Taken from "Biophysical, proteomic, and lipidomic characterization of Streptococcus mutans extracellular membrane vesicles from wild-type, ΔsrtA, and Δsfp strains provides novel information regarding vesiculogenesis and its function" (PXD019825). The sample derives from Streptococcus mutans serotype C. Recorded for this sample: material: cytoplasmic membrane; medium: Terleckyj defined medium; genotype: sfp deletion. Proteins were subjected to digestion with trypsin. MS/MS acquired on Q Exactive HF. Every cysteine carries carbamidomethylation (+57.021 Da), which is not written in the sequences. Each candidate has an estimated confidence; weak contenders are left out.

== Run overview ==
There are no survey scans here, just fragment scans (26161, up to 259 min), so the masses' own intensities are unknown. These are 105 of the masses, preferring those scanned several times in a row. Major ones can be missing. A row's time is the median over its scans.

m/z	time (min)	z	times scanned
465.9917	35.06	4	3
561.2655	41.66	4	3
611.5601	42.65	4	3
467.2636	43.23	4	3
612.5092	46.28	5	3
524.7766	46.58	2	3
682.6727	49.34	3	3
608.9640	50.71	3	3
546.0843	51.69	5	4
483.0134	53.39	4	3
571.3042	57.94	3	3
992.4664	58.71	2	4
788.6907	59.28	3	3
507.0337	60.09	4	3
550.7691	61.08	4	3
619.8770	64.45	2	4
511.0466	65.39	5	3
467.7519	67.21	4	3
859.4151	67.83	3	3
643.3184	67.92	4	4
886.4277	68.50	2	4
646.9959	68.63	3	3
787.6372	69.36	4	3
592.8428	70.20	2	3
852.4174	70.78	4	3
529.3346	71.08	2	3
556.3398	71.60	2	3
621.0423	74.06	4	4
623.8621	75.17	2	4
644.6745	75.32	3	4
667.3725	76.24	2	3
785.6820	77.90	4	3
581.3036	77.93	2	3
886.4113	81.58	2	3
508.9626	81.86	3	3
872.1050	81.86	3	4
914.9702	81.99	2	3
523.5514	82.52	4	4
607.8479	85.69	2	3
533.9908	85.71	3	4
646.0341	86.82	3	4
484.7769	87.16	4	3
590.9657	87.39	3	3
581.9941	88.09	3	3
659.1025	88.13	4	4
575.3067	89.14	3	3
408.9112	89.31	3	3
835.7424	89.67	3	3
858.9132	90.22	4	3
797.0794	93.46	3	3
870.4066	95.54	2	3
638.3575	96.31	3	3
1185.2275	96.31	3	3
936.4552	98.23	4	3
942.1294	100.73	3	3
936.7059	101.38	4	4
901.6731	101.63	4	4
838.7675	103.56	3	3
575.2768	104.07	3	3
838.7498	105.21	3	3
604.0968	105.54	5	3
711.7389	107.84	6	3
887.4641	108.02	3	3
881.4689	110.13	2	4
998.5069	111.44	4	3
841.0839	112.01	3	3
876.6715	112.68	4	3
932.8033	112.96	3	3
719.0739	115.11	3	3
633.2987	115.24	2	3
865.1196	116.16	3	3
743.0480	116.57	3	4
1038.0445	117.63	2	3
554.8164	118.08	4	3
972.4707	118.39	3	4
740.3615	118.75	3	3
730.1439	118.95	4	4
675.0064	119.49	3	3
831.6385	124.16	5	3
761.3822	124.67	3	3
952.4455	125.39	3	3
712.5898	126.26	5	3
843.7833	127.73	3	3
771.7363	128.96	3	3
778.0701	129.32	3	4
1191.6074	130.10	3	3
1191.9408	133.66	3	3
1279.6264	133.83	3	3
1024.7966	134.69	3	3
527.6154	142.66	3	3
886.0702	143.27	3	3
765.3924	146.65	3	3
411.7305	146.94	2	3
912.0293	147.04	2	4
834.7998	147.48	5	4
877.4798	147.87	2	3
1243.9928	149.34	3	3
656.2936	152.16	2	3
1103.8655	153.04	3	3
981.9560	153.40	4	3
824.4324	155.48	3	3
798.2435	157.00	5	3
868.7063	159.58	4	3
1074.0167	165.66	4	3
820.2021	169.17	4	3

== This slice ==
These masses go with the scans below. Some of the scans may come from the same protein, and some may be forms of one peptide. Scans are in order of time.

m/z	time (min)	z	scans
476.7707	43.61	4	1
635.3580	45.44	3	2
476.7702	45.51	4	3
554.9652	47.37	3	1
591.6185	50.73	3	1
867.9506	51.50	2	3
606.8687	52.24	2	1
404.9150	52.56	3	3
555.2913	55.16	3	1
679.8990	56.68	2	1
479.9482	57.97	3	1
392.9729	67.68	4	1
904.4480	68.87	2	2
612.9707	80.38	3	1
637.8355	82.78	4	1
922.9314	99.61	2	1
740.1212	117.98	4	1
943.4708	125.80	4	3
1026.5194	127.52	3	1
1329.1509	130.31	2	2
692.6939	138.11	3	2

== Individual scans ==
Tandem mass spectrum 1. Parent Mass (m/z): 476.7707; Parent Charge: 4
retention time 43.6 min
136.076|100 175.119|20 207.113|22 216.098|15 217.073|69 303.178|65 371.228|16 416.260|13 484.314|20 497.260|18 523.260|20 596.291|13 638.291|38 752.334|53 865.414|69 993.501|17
Peak assignments:
  175.12 y1+
  523.26 y4+
  638.29 y5+
  752.33 y6+
  865.41 y7+
  993.50 y8+
  497.26 y8++
  371.23 b3+
  484.31 b4+
  596.29 y10-NH3++
  216.10 internal SQ
Best candidate: LKEIIVSQKLNDSNFR (very strong, 99%)
Protein: Foldase protein PrsA (prsA, Q8CVC6)

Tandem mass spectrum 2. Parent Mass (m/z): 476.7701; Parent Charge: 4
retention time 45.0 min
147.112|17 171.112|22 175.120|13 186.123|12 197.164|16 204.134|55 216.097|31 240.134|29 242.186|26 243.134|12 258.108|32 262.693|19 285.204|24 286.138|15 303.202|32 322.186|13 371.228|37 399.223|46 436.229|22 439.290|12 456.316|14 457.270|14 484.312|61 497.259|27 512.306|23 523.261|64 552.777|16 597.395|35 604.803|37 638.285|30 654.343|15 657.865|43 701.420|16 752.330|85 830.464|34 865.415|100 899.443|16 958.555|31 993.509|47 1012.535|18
The same precursor as scan 1. The peaks in common include that scan's b4+, y1+, y4+, y5+, y6+, y7+, y8+ and y8++.
Peak assignments:
  175.12 y1+
  322.19 y2+
  436.23 y3+
  523.26 y4+
  638.29 y5+
  752.33 y6+
  865.42 y7+
  993.51 y8+
  497.26 y8++
  604.80 y10++
  654.34 y11++
  242.19 b2+
  371.23 b3+
  484.31 b4+
  597.40 b5+
  552.78 y9-NH3++
  456.32 a4+
  216.10 internal SQ
  243.13 internal EI
Best candidate: LKEIIVSQKLNDSNFR (very strong, 99%)
Protein: Foldase protein PrsA (prsA, Q8CVC6)
Likely co-fragmented peptide: IGAEVKEGDILVGK (3+), giving y1+ 147.11, b2+ 171.11, y2+ 204.13, y3+ 303.20, y7+ 701.42, y8+ 830.46, b9+ 899.44, y9+ 958.56, b10+ 1012.54

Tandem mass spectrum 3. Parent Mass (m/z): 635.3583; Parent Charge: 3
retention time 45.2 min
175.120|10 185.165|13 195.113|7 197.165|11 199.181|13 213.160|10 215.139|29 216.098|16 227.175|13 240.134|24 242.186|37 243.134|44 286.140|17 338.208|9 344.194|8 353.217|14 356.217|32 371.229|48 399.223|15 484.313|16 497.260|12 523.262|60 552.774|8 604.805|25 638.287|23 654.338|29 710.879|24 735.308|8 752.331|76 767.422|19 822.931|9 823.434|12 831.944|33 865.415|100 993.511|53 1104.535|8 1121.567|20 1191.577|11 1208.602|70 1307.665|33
The same neutral mass as scan 1, in a different charge state, but 2 min later. Recurring here: scan 1's b4+, y1+, y4+, y5+, y6+, y7+, y8+ and y8++.
Peak assignments:
  175.12 y1+
  523.26 y4+
  638.29 y5+
  752.33 y6+
  865.42 y7+
  993.51 y8+
  497.26 y8++
  1121.57 y9+
  1208.60 y10+
  604.81 y10++
  1307.67 y11+
  654.34 y11++
  710.88 y12++
  767.42 y13++
  831.94 y14++
  242.19 b2+
  371.23 b3+
  484.31 b4+
  735.31 y6-NH3+
  1104.54 y9-NH3+
  552.77 y9-NH3++
  1191.58 y10-NH3+
  822.93 y14-H2O++
  823.43 y14-NH3++
  353.22 b3-H2O+
  185.17 internal IV-CO
  199.18 internal II-CO
  213.16 internal IV
  215.14 internal EI-CO
  216.10 internal SQ
  227.18 internal II
  243.13 internal EI
  338.21 internal EII-H2O
  344.19 internal SQK
  356.22 internal EII
Best candidate: LKEIIVSQKLNDSNFR (very strong, 99%)
Protein: Foldase protein PrsA (prsA, Q8CVC6)

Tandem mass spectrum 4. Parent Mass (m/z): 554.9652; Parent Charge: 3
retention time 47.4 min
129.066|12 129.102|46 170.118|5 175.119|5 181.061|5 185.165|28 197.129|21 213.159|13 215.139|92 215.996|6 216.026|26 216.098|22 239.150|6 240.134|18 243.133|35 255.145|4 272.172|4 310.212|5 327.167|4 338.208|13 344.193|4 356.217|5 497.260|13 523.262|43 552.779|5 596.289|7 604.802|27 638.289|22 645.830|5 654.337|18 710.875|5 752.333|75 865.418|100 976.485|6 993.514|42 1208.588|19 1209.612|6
Compared with scan 2, the neutral mass is about 241.18 Da lighter. The peaks in common include scan 2's y4+, y5+, y6+, y7+, y8+, y8++, y10++ and y11++. Shifted by that mass: that scan's b4+ to 243.13 (b2+ here), b5+ to 356.22 (b3+ here).
Peak assignments:
  175.12 y1+
  523.26 y4+
  638.29 y5+
  752.33 y6+
  865.42 y7+
  993.51 y8+
  497.26 y8++
  1208.59 y10+
  604.80 y10++
  654.34 y11++
  710.88 y12++
  243.13 b2+
  356.22 b3+
  976.49 y8-NH3+
  552.78 y9-NH3++
  596.29 y10-NH3++
  645.83 y11-NH3++
  338.21 b3-H2O+
  215.14 a2+
  185.17 internal IV-CO
  213.16 internal IV
  216.10 internal SQ
  344.19 internal SQK
Best candidate: EIIVSQKLNDSNFR (very strong, 99%)
Protein: Foldase protein PrsA (prsA, Q8CVC6)

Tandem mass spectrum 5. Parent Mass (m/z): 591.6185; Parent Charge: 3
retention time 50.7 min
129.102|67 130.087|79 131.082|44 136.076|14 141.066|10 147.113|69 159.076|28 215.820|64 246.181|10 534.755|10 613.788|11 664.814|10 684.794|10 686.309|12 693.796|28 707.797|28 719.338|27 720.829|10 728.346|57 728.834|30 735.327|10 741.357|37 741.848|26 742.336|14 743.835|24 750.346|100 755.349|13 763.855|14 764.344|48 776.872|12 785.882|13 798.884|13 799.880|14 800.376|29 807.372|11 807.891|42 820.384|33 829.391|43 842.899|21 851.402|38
Peak assignments:
  147.11 y1+
  246.18 y2+
  807.89 y13++
  851.40 y14++
  159.08 b2+
  707.80 b12++
  764.34 b13++
  129.10 y1-H2O+
  130.09 y1-NH3+
  798.88 y13-H2O++
  842.90 y14-NH3++
  141.07 b2-H2O+
  131.08 a2+
  136.08 Y immonium
Best candidate: ASDSTTYKPVYYIVK with a calcium ion in place of two protons (+37.947 Da); the site is not settled (weak, 40%)
Protein: Foldase protein PrsA (prsA, Q8CVC6), if the peptide is right

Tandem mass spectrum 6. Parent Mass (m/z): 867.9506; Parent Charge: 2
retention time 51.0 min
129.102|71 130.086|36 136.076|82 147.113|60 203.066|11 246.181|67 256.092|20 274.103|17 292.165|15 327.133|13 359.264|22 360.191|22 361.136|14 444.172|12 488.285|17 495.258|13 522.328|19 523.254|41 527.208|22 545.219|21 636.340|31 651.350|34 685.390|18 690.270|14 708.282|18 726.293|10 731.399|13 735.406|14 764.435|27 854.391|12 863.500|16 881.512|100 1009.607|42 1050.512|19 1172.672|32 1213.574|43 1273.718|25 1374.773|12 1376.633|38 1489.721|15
Peak assignments:
  147.11 y1+
  246.18 y2+
  359.26 y3+
  522.33 y4+
  685.39 y5+
  881.51 y7+
  1009.61 y8+
  1172.67 y9+
  1273.72 y10+
  1374.77 y11+
  731.40 y12++
  274.10 b3+
  361.14 b4+
  726.29 b7+
  854.39 b8+
  1050.51 b10+
  1213.57 b11+
  1376.63 b12+
  1489.72 b13+
  129.10 y1-H2O+
  130.09 y1-NH3+
  256.09 b3-H2O+
  444.17 b5-H2O+
  545.22 b6-H2O+
  708.28 b7-H2O+
  203.07 internal SD
  292.17 internal YK
  327.13 internal YY
  360.19 internal PVY
  488.29 internal YKPV
  523.25 internal PVYY
  636.34 internal PVYYI
  735.41 internal PVYYIV
  136.08 Y immonium
Best candidate: ASDSTTYKPVYYIVK (very strong, 99%)
Protein: Foldase protein PrsA (prsA, Q8CVC6)

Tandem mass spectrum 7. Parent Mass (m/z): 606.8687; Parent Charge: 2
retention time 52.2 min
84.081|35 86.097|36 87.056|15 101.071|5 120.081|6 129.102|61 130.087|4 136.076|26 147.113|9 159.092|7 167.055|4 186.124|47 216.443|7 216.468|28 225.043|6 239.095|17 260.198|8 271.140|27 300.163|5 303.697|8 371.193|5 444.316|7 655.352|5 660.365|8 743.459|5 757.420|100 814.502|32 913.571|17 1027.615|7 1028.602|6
Peak assignments:
  147.11 y1+
  260.20 y2+
  444.32 y4+
  743.46 y7+
  814.50 y8+
  913.57 y9+
  1027.62 y10+
  186.12 b2+
  300.16 b3+
  129.10 y1-H2O+
  130.09 y1-NH3+
  371.19 internal ADAI
  84.08 K-NH3 immonium
  86.10 L/I immonium
  87.06 N immonium
Best candidate: GKNVADAIAILK (very strong, 99%)
Protein: Large ribosomal subunit protein uL22 (rplV, Q8DS19)

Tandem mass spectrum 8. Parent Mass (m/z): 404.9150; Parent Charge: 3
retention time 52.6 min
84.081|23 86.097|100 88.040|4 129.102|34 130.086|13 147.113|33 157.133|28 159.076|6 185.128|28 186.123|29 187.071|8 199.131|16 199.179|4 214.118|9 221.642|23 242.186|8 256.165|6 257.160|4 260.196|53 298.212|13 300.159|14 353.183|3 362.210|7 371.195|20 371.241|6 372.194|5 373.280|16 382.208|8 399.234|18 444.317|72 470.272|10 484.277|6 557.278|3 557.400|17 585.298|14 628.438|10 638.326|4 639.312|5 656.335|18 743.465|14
Same neutral mass as scan 7, at another charge and at about the same time. Shared peaks include that scan's b2+, y1+, y2+, y4+ and y7+.
Peak assignments:
  147.11 y1+
  260.20 y2+
  373.28 y3+
  444.32 y4+
  557.40 y5+
  628.44 y6+
  743.47 y7+
  186.12 b2+
  399.23 b4+
  470.27 b5+
  585.30 b6+
  656.34 b7+
  129.10 y1-H2O+
  130.09 y1-NH3+
  242.19 y2-H2O+
  382.21 b4-NH3+
  638.33 b7-H2O+
  639.31 b7-NH3+
  371.24 a4+
  157.13 internal AI-CO
  159.08 internal AD-CO
  185.13 internal AI
  187.07 internal AD
  214.12 internal NV
  256.17 internal AIA
  298.21 internal IAI
  84.08 K-NH3 immonium
  86.10 L/I immonium
  88.04 D immonium
Best candidate: GKNVADAIAILK (very strong, 99%)
Protein: Large ribosomal subunit protein uL22 (rplV, Q8DS19)

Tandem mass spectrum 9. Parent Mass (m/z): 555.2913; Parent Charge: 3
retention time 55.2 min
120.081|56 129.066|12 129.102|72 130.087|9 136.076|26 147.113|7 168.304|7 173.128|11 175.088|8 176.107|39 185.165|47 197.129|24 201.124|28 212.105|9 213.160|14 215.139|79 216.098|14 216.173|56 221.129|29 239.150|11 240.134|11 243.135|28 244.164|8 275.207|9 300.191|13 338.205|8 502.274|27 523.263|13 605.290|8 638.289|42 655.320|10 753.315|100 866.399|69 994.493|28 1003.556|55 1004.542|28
Compared with scan 4, this peptide measures about 0.98 Da heavier. The peaks in common include scan 4's b2+, y4+ and y5+. Shifted by that mass, divided by the ion's charge: scan 4's y6+ to 753.32, y7+ to 866.40, y8+ to 994.49, y10++ to 605.29.
Peak assignments:
  523.26 y4+
  638.29 y5+
  753.32 y6+
  866.40 y7+
  994.49 y8+
  605.29 y10++
  243.14 b2+
  338.21 b3-H2O+
  215.14 a2+
  185.17 internal IV-CO
  213.16 internal IV
  216.10 internal SQ
  300.19 internal IVS
  120.08 F immonium
Best candidate: EIIVSQKLN[+0.9840]DSNFR (very strong, 99%)
Protein: Foldase protein PrsA (prsA, Q8CVC6)

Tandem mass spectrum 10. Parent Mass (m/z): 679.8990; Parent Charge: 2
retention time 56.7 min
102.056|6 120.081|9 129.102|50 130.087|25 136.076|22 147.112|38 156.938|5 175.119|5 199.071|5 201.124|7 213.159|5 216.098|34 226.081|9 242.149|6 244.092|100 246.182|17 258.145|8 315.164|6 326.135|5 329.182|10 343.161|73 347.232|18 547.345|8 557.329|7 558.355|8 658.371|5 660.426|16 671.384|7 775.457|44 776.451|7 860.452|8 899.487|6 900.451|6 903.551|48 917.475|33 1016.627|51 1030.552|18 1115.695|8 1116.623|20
Peak assignments:
  147.11 y1+
  246.18 y2+
  347.23 y3+
  547.35 y5+
  660.43 y6+
  775.46 y7+
  903.55 y8+
  1016.63 y9+
  1115.70 y10+
  558.36 y10++
  244.09 b2+
  343.16 b3+
  899.49 b8+
  129.10 y1-H2O+
  130.09 y1-NH3+
  226.08 b2-H2O+
  326.14 b3-NH3+
  216.10 a2+
  315.16 a3+
  671.38 p-NH3++
  201.12 internal IS
  213.16 internal VL
  102.06 E immonium
Best candidate: NEVLKDISLTVK (very strong, 99%)
Protein: Amino acid ABC transporter ATP-binding protein (IGS65_006615, A0AAX1K0U5)

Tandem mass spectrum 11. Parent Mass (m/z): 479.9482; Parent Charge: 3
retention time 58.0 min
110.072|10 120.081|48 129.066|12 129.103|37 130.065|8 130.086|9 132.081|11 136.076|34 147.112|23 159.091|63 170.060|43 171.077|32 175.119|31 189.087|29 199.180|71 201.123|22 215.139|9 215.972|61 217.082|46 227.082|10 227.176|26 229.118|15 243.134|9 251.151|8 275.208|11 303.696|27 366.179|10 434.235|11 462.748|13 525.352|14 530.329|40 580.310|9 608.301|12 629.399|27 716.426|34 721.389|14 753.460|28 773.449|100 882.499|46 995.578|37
Peak assignments:
  147.11 y1+
  275.21 y2+
  525.35 y4+
  753.46 y6+
  882.50 y7+
  995.58 y8+
  217.08 b2+
  129.10 y1-H2O+
  130.09 y1-NH3+
  189.09 a2+
  366.18 internal IDH
  110.07 H immonium
Best candidate: TDIILEIDHLKK (very strong, 99%)
Protein: Amino acid ABC transporter ATP-binding protein (IGS65_006615, A0AAX1K0U5)
Likely co-fragmented peptide: WGSVLLER (2+), giving y1+ 175.12, y4+ 530.33, y5+ 629.40, y6+ 716.43, y7+ 773.45

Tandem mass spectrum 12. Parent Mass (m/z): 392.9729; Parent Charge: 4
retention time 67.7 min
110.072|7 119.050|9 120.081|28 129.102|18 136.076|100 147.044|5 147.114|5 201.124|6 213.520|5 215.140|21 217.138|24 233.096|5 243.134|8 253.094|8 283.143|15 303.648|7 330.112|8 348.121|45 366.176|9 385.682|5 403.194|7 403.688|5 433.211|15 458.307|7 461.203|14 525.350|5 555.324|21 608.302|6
Relative to scan 11, this peptide measures about 131.04 Da heavier. The peaks in common include that scan's y1+ and y4+. Moved by the same mass: that scan's b2+ to 348.12 (b3+ here).
Peak assignments:
  147.11 y1+
  525.35 y4+
  233.10 b2+
  348.12 b3+
  461.20 b4+
  129.10 y1-H2O+
  330.11 b3-H2O+
  433.21 a4+
  366.18 internal IDH
  110.07 H immonium
Best candidate: MTDIILEIDHLKK (strong, 90%)
Protein: Amino acid ABC transporter ATP-binding protein (IGS65_006615, A0AAX1K0U5)

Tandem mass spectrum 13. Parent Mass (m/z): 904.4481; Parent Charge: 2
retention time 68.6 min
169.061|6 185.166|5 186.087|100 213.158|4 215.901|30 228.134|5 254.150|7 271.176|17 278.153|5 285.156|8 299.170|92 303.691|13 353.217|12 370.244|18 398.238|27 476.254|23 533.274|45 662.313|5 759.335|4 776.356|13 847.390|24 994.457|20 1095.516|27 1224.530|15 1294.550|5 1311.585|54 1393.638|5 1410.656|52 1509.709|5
Peak assignments:
  278.15 y2+
  476.25 y4+
  533.27 y5+
  662.31 y6+
  776.36 y7+
  847.39 y8+
  994.46 y9+
  1095.52 y10+
  1311.59 y12+
  1410.66 y13+
  1509.71 y14+
  186.09 b2+
  299.17 b3+
  398.24 b4+
  759.34 y7-NH3+
  1294.55 y12-NH3+
  1393.64 y13-NH3+
  169.06 b2-NH3+
  271.18 a3+
  370.24 a4+
  185.17 internal LV-CO
  213.16 internal LV
  228.13 internal NL
Best candidate: ANLVVSETFANEGPTMK (very strong, 99%)
Protein: Large ribosomal subunit protein uL22 (rplV, Q8DS19)

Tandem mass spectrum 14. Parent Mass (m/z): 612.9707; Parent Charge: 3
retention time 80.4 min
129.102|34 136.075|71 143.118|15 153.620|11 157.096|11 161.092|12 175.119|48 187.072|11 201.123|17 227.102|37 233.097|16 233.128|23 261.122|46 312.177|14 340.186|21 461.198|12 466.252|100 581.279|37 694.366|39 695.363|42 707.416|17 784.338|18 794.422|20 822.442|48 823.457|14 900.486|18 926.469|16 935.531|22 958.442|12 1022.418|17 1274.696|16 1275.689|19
Peak assignments:
  175.12 y1+
  784.34 y6+
  461.20 y7++
  1022.42 y8+
  958.44 y8-CH4SO+
Best candidate: SGLTMLIVTHEM[+15.9949]DFAR (strong, 90%)
Protein: Amino acid ABC transporter ATP-binding protein (IGS65_006615, A0AAX1K0U5)

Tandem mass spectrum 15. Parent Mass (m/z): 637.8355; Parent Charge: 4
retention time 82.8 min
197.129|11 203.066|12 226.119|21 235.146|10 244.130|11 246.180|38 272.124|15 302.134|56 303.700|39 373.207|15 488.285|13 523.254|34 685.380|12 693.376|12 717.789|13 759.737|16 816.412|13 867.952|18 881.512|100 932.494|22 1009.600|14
Against scan 6, this peptide measures about 813.43 Da heavier. Recurring here: scan 6's y2+, y5+, y7+ and y8+.
Peak assignments:
  246.18 y2+
  685.38 y5+
  881.51 y7+
  1009.60 y8+
  867.95 y15++
  759.74 y20+++
  272.12 b3+
  244.13 a3+
  197.13 internal PV
  203.07 internal SD
  302.13 internal VSD
  488.29 internal YKPV
  523.25 internal PVYY
Best candidate: DGVSDVIKASDSTTYKPVYYIVK (strong, 90%)
Protein: Foldase protein PrsA (prsA, Q8CVC6)

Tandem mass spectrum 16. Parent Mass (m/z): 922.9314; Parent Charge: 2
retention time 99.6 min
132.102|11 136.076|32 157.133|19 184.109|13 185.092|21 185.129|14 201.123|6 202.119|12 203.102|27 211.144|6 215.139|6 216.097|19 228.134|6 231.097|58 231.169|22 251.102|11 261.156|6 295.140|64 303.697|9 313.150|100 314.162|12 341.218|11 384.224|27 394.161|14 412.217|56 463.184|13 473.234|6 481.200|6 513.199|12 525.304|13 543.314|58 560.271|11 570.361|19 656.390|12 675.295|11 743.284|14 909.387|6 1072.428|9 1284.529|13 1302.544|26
Peak assignments:
  132.10 y1+
  231.17 y2+
  543.31 y5+
  656.39 y6+
  231.10 b2+
  394.16 b3+
  481.20 b4+
  743.28 b6+
  1302.54 b12+
  341.22 y3-H2O+
  525.30 y5-H2O+
  463.18 b4-H2O+
  1284.53 b12-H2O+
  203.10 a2+
  295.14 internal PSQ-H2O
  313.15 internal PSQ
  412.22 internal NLPS
  513.20 internal YSFD
  136.08 Y immonium
Best candidate: TEYSFDSGSTNLPSQVL (very strong, 99%)
Protein: Foldase protein PrsA (prsA, Q8CVC6)

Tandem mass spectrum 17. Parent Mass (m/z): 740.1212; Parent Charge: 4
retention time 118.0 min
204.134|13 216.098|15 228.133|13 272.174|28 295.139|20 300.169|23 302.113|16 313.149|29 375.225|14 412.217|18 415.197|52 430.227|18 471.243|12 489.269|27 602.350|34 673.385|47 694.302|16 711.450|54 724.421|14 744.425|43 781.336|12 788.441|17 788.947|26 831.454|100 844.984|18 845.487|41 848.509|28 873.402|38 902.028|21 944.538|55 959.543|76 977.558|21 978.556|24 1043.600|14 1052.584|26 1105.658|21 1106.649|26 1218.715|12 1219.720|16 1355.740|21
Peak assignments:
  375.23 y3+
  489.27 y4+
  602.35 y5+
  673.39 y6+
  744.43 y7+
  831.45 y8+
  944.54 y9+
  1043.60 y10+
  1355.74 y13+
  694.30 b6+
  781.34 b7+
  295.14 internal PSQ-H2O
  313.15 internal PSQ
  412.22 internal NLPS
Best candidate: GDKTEYSFDSGSTNLPSQVLSAALNLDK (strong, 90%)
Protein: Foldase protein PrsA (prsA, Q8CVC6)

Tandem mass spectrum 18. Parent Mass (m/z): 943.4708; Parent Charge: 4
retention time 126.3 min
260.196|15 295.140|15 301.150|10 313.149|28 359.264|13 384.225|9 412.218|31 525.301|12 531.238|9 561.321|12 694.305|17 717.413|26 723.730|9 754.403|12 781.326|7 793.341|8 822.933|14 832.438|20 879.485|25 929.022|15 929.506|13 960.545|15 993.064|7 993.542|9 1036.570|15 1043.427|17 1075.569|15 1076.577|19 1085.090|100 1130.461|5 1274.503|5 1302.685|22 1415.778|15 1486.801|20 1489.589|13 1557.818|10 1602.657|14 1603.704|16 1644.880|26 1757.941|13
Against scan 17, the neutral mass is about 813.40 Da heavier. The peaks in common include that scan's b6+ and b7+. Moved by the same mass: scan 17's y4+ to 1302.69 (y12+ here), y5+ to 1415.78 (y13+ here), y6+ to 1486.80 (y14+ here), y7+ to 1557.82 (y15+ here), y8+ to 1644.88 (y16+ here).
Peak assignments:
  260.20 y2+
  359.26 y3+
  561.32 y5+
  717.41 y7+
  832.44 y8+
  960.55 y9+
  1075.57 y10+
  1302.69 y12+
  1415.78 y13+
  1486.80 y14+
  1557.82 y15+
  1644.88 y16+
  822.93 y16++
  1757.94 y17+
  879.49 y17++
  929.02 y18++
  993.06 y19++
  1036.57 y20++
  1085.09 y21++
  723.73 y21+++
  301.15 b3+
  531.24 b5+
  694.31 b6+
  781.33 b7+
  1043.43 b9+
  1130.46 b10+
  1274.50 b12+
  1489.59 b14+
  1076.58 y21-NH3++
  793.34 b15-NH3++
  295.14 internal PSQ-H2O
  313.15 internal PSQ
  412.22 internal NLPS
  525.30 internal PSQVL
Best candidate: GDKTEYSFDSGSTNLPSQVLSAALNLDKDGVSDVIK (very strong, 99%)
Protein: Foldase protein PrsA (prsA, Q8CVC6)

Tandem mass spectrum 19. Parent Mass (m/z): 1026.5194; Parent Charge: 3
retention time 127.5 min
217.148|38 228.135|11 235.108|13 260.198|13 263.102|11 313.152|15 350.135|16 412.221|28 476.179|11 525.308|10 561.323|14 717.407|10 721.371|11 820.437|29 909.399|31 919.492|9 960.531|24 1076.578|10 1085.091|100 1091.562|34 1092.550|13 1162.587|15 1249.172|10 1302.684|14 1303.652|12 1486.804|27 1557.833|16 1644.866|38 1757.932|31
Relative to scan 18, this peptide measures about 693.32 Da lighter. Shared peaks include scan 18's y7+, y9+, y12+, y14+, y15+, y16+, y17+ and y21++.
Peak assignments:
  260.20 y2+
  561.32 y5+
  717.41 y7+
  960.53 y9+
  1302.68 y12+
  1486.80 y14+
  1557.83 y15+
  1644.87 y16+
  1757.93 y17+
  1085.09 y21++
  1249.17 y24++
  235.11 b2+
  350.14 b3+
  909.40 b9+
  1076.58 y21-NH3++
  476.18 b5-H2O+
  228.14 internal NL
  263.10 internal FD
Best candidate: SFDSGSTNLPSQVLSAALNLDKDGVSDVIK (strong, 90%)
Protein: Foldase protein PrsA (prsA, Q8CVC6)

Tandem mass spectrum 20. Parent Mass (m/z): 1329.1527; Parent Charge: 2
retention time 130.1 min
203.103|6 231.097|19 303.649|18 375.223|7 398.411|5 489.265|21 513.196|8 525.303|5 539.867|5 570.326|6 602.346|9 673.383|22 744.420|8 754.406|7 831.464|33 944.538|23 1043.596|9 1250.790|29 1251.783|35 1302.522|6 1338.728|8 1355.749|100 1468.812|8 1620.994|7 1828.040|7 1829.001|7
Relative to scan 17, the neutral mass is about 300.16 Da lighter. Shared peaks include scan 17's y4+, y5+, y6+, y7+, y8+, y9+, y10+ and y13+.
Peak assignments:
  375.22 y3+
  489.27 y4+
  602.35 y5+
  673.38 y6+
  744.42 y7+
  831.46 y8+
  944.54 y9+
  1043.60 y10+
  1355.75 y13+
  1468.81 y14+
  231.10 b2+
  1338.73 y13-NH3+
  203.10 a2+
  513.20 internal YSFD
  525.30 internal PSQVL
Best candidate: TEYSFDSGSTNLPSQVLSAALNLDK (strong, 90%)
Protein: Foldase protein PrsA (prsA, Q8CVC6)

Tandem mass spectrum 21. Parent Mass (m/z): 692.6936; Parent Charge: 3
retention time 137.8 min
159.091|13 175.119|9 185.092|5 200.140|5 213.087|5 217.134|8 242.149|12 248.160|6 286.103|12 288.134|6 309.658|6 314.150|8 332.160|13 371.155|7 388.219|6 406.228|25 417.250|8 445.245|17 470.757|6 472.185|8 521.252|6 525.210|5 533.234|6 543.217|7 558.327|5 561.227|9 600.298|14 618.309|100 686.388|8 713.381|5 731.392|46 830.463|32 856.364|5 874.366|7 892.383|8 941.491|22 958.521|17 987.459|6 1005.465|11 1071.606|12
Peak assignments:
  248.16 y2+
  406.23 y4+
  521.25 y5+
  618.31 y6+
  309.66 y6++
  731.39 y7+
  830.46 y8+
  958.52 y9+
  1071.61 y10+
  388.22 y4-H2O+
  600.30 y6-H2O+
  713.38 y7-H2O+
  941.49 y9-NH3+
  470.76 y9-H2O++
  286.10 b3-NH3+
  472.19 b4-NH3+
  543.22 b5-NH3+
  874.37 b8-NH3+
  987.46 b9-NH3+
  185.09 internal PS
  213.09 internal PD
  242.15 internal IQ
  288.13 internal TW
  314.15 internal PSF-H2O
  332.16 internal PSF
  371.16 internal PDGT
  445.25 internal PSFL
  558.33 internal PSFLI
  686.39 internal PSFLIQ
  159.09 W immonium
Best candidate: NSTWAPSFLIQVLPDGTTK isolated at M+1 (strong, 90%)
Protein: Levansucrase (ftf, P11701)

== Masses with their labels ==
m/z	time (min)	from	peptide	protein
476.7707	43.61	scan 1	LKEIIVSQKLNDSNFR	prsA
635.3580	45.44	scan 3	LKEIIVSQKLNDSNFR	prsA
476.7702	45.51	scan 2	LKEIIVSQKLNDSNFR	prsA
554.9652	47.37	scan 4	EIIVSQKLNDSNFR	prsA
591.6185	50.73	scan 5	ASDSTTYKPVYYIVK + a calcium ion in place of two protons (+37.947 Da) (site open) (only a guess)	prsA, if the peptide is right
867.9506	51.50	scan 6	ASDSTTYKPVYYIVK	prsA
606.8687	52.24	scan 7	GKNVADAIAILK	rplV
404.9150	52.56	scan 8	GKNVADAIAILK	rplV
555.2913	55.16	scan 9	EIIVSQKLN[+0.9840]DSNFR	prsA
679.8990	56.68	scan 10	NEVLKDISLTVK	Amino acid ABC transporter ATP-binding protein (A0AAX1K0U5)
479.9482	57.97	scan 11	TDIILEIDHLKK	Amino acid ABC transporter ATP-binding protein (A0AAX1K0U5)
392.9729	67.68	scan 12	MTDIILEIDHLKK	Amino acid ABC transporter ATP-binding protein (A0AAX1K0U5)
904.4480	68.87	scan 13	ANLVVSETFANEGPTMK	rplV
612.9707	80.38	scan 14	SGLTMLIVTHEM[+15.9949]DFAR	Amino acid ABC transporter ATP-binding protein (A0AAX1K0U5)
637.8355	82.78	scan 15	DGVSDVIKASDSTTYKPVYYIVK	prsA
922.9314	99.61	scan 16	TEYSFDSGSTNLPSQVL	prsA
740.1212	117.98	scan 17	GDKTEYSFDSGSTNLPSQVLSAALNLDK	prsA
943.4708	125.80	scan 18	GDKTEYSFDSGSTNLPSQVLSAALNLDKDGVSDVIK	prsA
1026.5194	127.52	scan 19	SFDSGSTNLPSQVLSAALNLDKDGVSDVIK	prsA
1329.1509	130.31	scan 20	TEYSFDSGSTNLPSQVLSAALNLDK	prsA
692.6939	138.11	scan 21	NSTWAPSFLIQVLPDGTTK isolated at M+1	ftf

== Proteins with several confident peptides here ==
- Scans 1, 2, 3, 4, 6, 9, 15, 16, 17, 18, 19 and 20: 9 peptides of Foldase protein PrsA (prsA, Q8CVC6). These scans cover residues 184-234 and 252-267 of its 333 residues. Scan 5 may belong here too.
- Scans 7, 8 and 13: 2 peptides of Large ribosomal subunit protein uL22 (rplV, Q8DS19). These scans cover residues 30-41 and 71-87 of its 114 residues.
- Scans 10, 11, 12 and 14: 4 peptides of Amino acid ABC transporter ATP-binding protein (IGS65_006615, A0AAX1K0U5). These scans cover residues 1-13, 18-29 and 190-205 of its 246 residues.